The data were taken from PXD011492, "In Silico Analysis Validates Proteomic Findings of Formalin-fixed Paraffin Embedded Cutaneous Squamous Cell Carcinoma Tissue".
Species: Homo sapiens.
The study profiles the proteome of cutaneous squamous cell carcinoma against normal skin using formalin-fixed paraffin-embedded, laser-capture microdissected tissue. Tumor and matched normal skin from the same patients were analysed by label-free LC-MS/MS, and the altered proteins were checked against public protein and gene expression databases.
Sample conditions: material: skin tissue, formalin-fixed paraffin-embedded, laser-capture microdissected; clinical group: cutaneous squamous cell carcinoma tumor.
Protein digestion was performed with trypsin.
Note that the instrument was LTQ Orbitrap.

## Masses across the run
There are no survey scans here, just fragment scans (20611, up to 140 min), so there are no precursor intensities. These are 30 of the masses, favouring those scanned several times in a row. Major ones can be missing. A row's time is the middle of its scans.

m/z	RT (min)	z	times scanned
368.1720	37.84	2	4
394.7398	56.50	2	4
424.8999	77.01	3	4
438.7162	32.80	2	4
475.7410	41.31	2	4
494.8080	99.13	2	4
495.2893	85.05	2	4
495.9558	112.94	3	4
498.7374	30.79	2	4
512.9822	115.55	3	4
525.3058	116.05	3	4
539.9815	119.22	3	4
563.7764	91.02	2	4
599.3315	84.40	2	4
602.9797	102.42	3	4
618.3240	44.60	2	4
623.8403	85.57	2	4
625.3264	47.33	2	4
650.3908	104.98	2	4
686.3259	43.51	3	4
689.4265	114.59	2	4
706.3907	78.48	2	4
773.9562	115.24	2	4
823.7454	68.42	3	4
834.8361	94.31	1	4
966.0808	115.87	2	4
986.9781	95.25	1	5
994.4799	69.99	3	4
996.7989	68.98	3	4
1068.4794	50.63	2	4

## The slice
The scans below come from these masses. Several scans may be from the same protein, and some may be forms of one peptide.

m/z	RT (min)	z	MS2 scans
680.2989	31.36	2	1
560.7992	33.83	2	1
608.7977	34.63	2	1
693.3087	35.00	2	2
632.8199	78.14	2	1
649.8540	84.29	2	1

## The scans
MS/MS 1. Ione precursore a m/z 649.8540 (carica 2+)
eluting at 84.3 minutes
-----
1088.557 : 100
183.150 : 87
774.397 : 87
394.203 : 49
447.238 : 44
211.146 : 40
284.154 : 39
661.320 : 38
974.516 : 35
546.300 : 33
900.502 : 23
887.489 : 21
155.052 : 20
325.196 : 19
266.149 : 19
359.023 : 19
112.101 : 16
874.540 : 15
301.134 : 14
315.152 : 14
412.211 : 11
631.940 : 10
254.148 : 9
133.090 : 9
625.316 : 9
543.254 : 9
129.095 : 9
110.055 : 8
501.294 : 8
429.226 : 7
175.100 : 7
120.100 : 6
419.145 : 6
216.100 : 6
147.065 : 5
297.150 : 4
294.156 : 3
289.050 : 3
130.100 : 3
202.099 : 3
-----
Ions assigned:
y3	447.238
y4	546.300
y5	661.320
y6	774.397
y7	887.489
y8	974.516
y9	1088.557
b2	211.146
b3	325.196
b4	412.211
y3-H2O	429.226
b4-H2O	394.203
a2	183.150
Putative peptide: (+26.02)-ALNSIIDVYHK
ID confidence: probable, 85%
Alternative assignments: other - outside chance, 15%
Protein: Protein S100-A8 (S100A8, P05109)

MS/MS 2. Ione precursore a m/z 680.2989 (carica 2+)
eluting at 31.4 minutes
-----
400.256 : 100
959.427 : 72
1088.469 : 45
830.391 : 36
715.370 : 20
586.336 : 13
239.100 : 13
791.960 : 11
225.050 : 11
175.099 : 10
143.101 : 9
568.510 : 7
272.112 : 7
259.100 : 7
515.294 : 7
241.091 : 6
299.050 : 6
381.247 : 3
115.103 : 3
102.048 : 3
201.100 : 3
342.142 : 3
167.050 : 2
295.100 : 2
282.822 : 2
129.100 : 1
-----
Ions assigned:
y3	400.256
y4	515.294
y5	586.336
y6	715.370
y7	830.391
y8	959.427
y9	1088.469
b3	272.112
Putative peptide: AAEEEDEADPKR
ID confidence: secure, 99%
Alternative assignments: none
Protein: Parathymosin (PTMS, P20962)

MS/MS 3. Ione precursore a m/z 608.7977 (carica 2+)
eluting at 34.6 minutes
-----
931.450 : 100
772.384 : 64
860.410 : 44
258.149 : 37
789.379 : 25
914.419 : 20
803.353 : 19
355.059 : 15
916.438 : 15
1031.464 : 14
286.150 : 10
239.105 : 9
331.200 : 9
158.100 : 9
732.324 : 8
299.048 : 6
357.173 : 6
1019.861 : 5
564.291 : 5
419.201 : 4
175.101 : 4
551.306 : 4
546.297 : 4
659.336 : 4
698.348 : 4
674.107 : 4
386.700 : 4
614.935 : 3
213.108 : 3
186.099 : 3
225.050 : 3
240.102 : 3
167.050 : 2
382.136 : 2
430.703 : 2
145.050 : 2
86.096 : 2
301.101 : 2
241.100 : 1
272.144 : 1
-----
Ions assigned:
y4	546.297
y6	789.379
y7	860.410
y7^2	430.703
y8	931.450
b3	357.173
y8-NH3	914.419
a2	258.149
imm. L/I	86.096
Putative peptide: (+57.02)-DIAANEENRK
ID confidence: uncertain, 45%
Alternative assignments: D(+57.02)IAANEENRK - outside chance, 10%; other - uncertain, 45%
These differ only in where the modification sits.
Protein: Adapter SH3BGRL (SH3BGRL, O75368), if the peptide is right

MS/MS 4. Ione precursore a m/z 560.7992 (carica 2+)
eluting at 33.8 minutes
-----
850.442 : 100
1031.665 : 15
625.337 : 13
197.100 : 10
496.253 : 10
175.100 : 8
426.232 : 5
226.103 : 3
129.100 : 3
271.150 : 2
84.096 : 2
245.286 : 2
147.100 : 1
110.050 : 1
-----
Ions assigned:
y4	496.253
y7	850.442
b2	271.150
b5	625.337
Putative peptide: NREKPHSPR
ID confidence: favoured, 65%
Alternative assignments: other - outside chance, 35%
Protein: Putative uncharacterized protein encoded by LINC00114 (LINC00114, Q6XXX2), if the peptide is right

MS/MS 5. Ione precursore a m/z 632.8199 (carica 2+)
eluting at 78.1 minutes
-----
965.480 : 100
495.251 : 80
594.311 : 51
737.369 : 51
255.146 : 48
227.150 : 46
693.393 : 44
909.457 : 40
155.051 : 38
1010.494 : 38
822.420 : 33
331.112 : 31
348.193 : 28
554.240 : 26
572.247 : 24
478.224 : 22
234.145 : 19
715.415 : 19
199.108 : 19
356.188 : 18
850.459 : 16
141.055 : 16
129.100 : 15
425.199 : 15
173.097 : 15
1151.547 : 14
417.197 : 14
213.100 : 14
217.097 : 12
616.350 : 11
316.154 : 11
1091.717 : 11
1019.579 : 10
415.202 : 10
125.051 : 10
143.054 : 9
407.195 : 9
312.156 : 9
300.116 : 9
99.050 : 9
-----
Ions assigned:
y2	234.145
y3	348.193
y4	495.251
y5	594.311
y6	693.393
y7	822.420
y8	909.457
y9	1010.494
b3	356.188
b5	572.247
y1-H2O	129.100
y4-NH3	478.224
b4-H2O	425.199
b5-H2O	554.240
internal TSEV	417.197
Putative peptide: (+26.02)-LDTSEVVFNSK
ID confidence: probable, 85%
Alternative assignments: other - outside chance, 15%
Protein: Galectin-7 (LGALS7, P47929)

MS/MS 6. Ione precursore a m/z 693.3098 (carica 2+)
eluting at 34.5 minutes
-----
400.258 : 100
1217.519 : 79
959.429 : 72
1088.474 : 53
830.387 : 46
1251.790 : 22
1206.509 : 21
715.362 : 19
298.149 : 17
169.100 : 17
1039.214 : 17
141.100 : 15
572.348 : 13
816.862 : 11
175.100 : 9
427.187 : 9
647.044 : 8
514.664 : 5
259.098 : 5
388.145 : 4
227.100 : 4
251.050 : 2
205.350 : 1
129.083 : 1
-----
Against scan 2, this peptide measures about 26.02 Da heavier. Shared peaks include scan 2's y3, y6, y7, y8 and y9.
Ions assigned:
y3	400.258
y6	715.362
y7	830.387
y8	959.429
y9	1088.474
y10	1217.519
b2	169.100
b4	427.187
a2	141.100
Putative peptide: (+26.02)-AAEEEDEADPKR
ID confidence: favoured, 80%
Alternative assignments: other - outside chance, 20%
Protein: Parathymosin (PTMS, P20962), if the peptide is right

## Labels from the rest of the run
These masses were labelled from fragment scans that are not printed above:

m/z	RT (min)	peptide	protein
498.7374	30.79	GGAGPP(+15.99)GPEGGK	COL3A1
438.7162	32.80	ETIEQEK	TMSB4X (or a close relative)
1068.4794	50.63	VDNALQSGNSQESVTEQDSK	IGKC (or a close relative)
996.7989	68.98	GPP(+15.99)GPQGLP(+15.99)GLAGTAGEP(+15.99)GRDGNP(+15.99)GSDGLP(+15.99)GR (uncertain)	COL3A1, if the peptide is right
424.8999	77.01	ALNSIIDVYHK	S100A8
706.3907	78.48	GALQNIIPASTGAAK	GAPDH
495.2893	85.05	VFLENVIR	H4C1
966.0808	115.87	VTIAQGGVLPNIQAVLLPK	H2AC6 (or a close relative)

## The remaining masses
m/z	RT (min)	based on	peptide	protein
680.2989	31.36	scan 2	AAEEEDEADPKR	PTMS
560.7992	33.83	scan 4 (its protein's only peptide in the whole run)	NREKPHSPR (uncertain)	LINC00114, if the peptide is right (rests on one peptide)
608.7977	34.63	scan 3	(+57.02)-DIAANEENRK (only a guess)	SH3BGRL, if the peptide is right
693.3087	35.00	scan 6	(+26.02)-AAEEEDEADPKR (uncertain)	PTMS, if the peptide is right
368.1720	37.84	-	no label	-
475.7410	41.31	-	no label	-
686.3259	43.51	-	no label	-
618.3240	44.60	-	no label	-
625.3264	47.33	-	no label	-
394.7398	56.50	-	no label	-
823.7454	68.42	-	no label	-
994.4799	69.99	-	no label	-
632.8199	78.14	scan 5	(+26.02)-LDTSEVVFNSK	LGALS7
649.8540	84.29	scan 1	(+26.02)-ALNSIIDVYHK	S100A8
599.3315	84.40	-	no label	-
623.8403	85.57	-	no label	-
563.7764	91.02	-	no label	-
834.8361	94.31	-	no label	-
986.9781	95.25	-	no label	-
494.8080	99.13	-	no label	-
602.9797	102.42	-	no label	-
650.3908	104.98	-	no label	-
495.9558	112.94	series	probably a PEG-type polymer or detergent, in a series with steps of C2H4O	-
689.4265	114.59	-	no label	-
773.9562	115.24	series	probably a PEG-type polymer or detergent, in a series with steps of C2H4O	-
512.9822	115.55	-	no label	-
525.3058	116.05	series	probably a PEG-type polymer or detergent, in a series with steps of C2H4O	-
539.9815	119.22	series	probably a PEG-type polymer or detergent, in a series with steps of C2H4O	-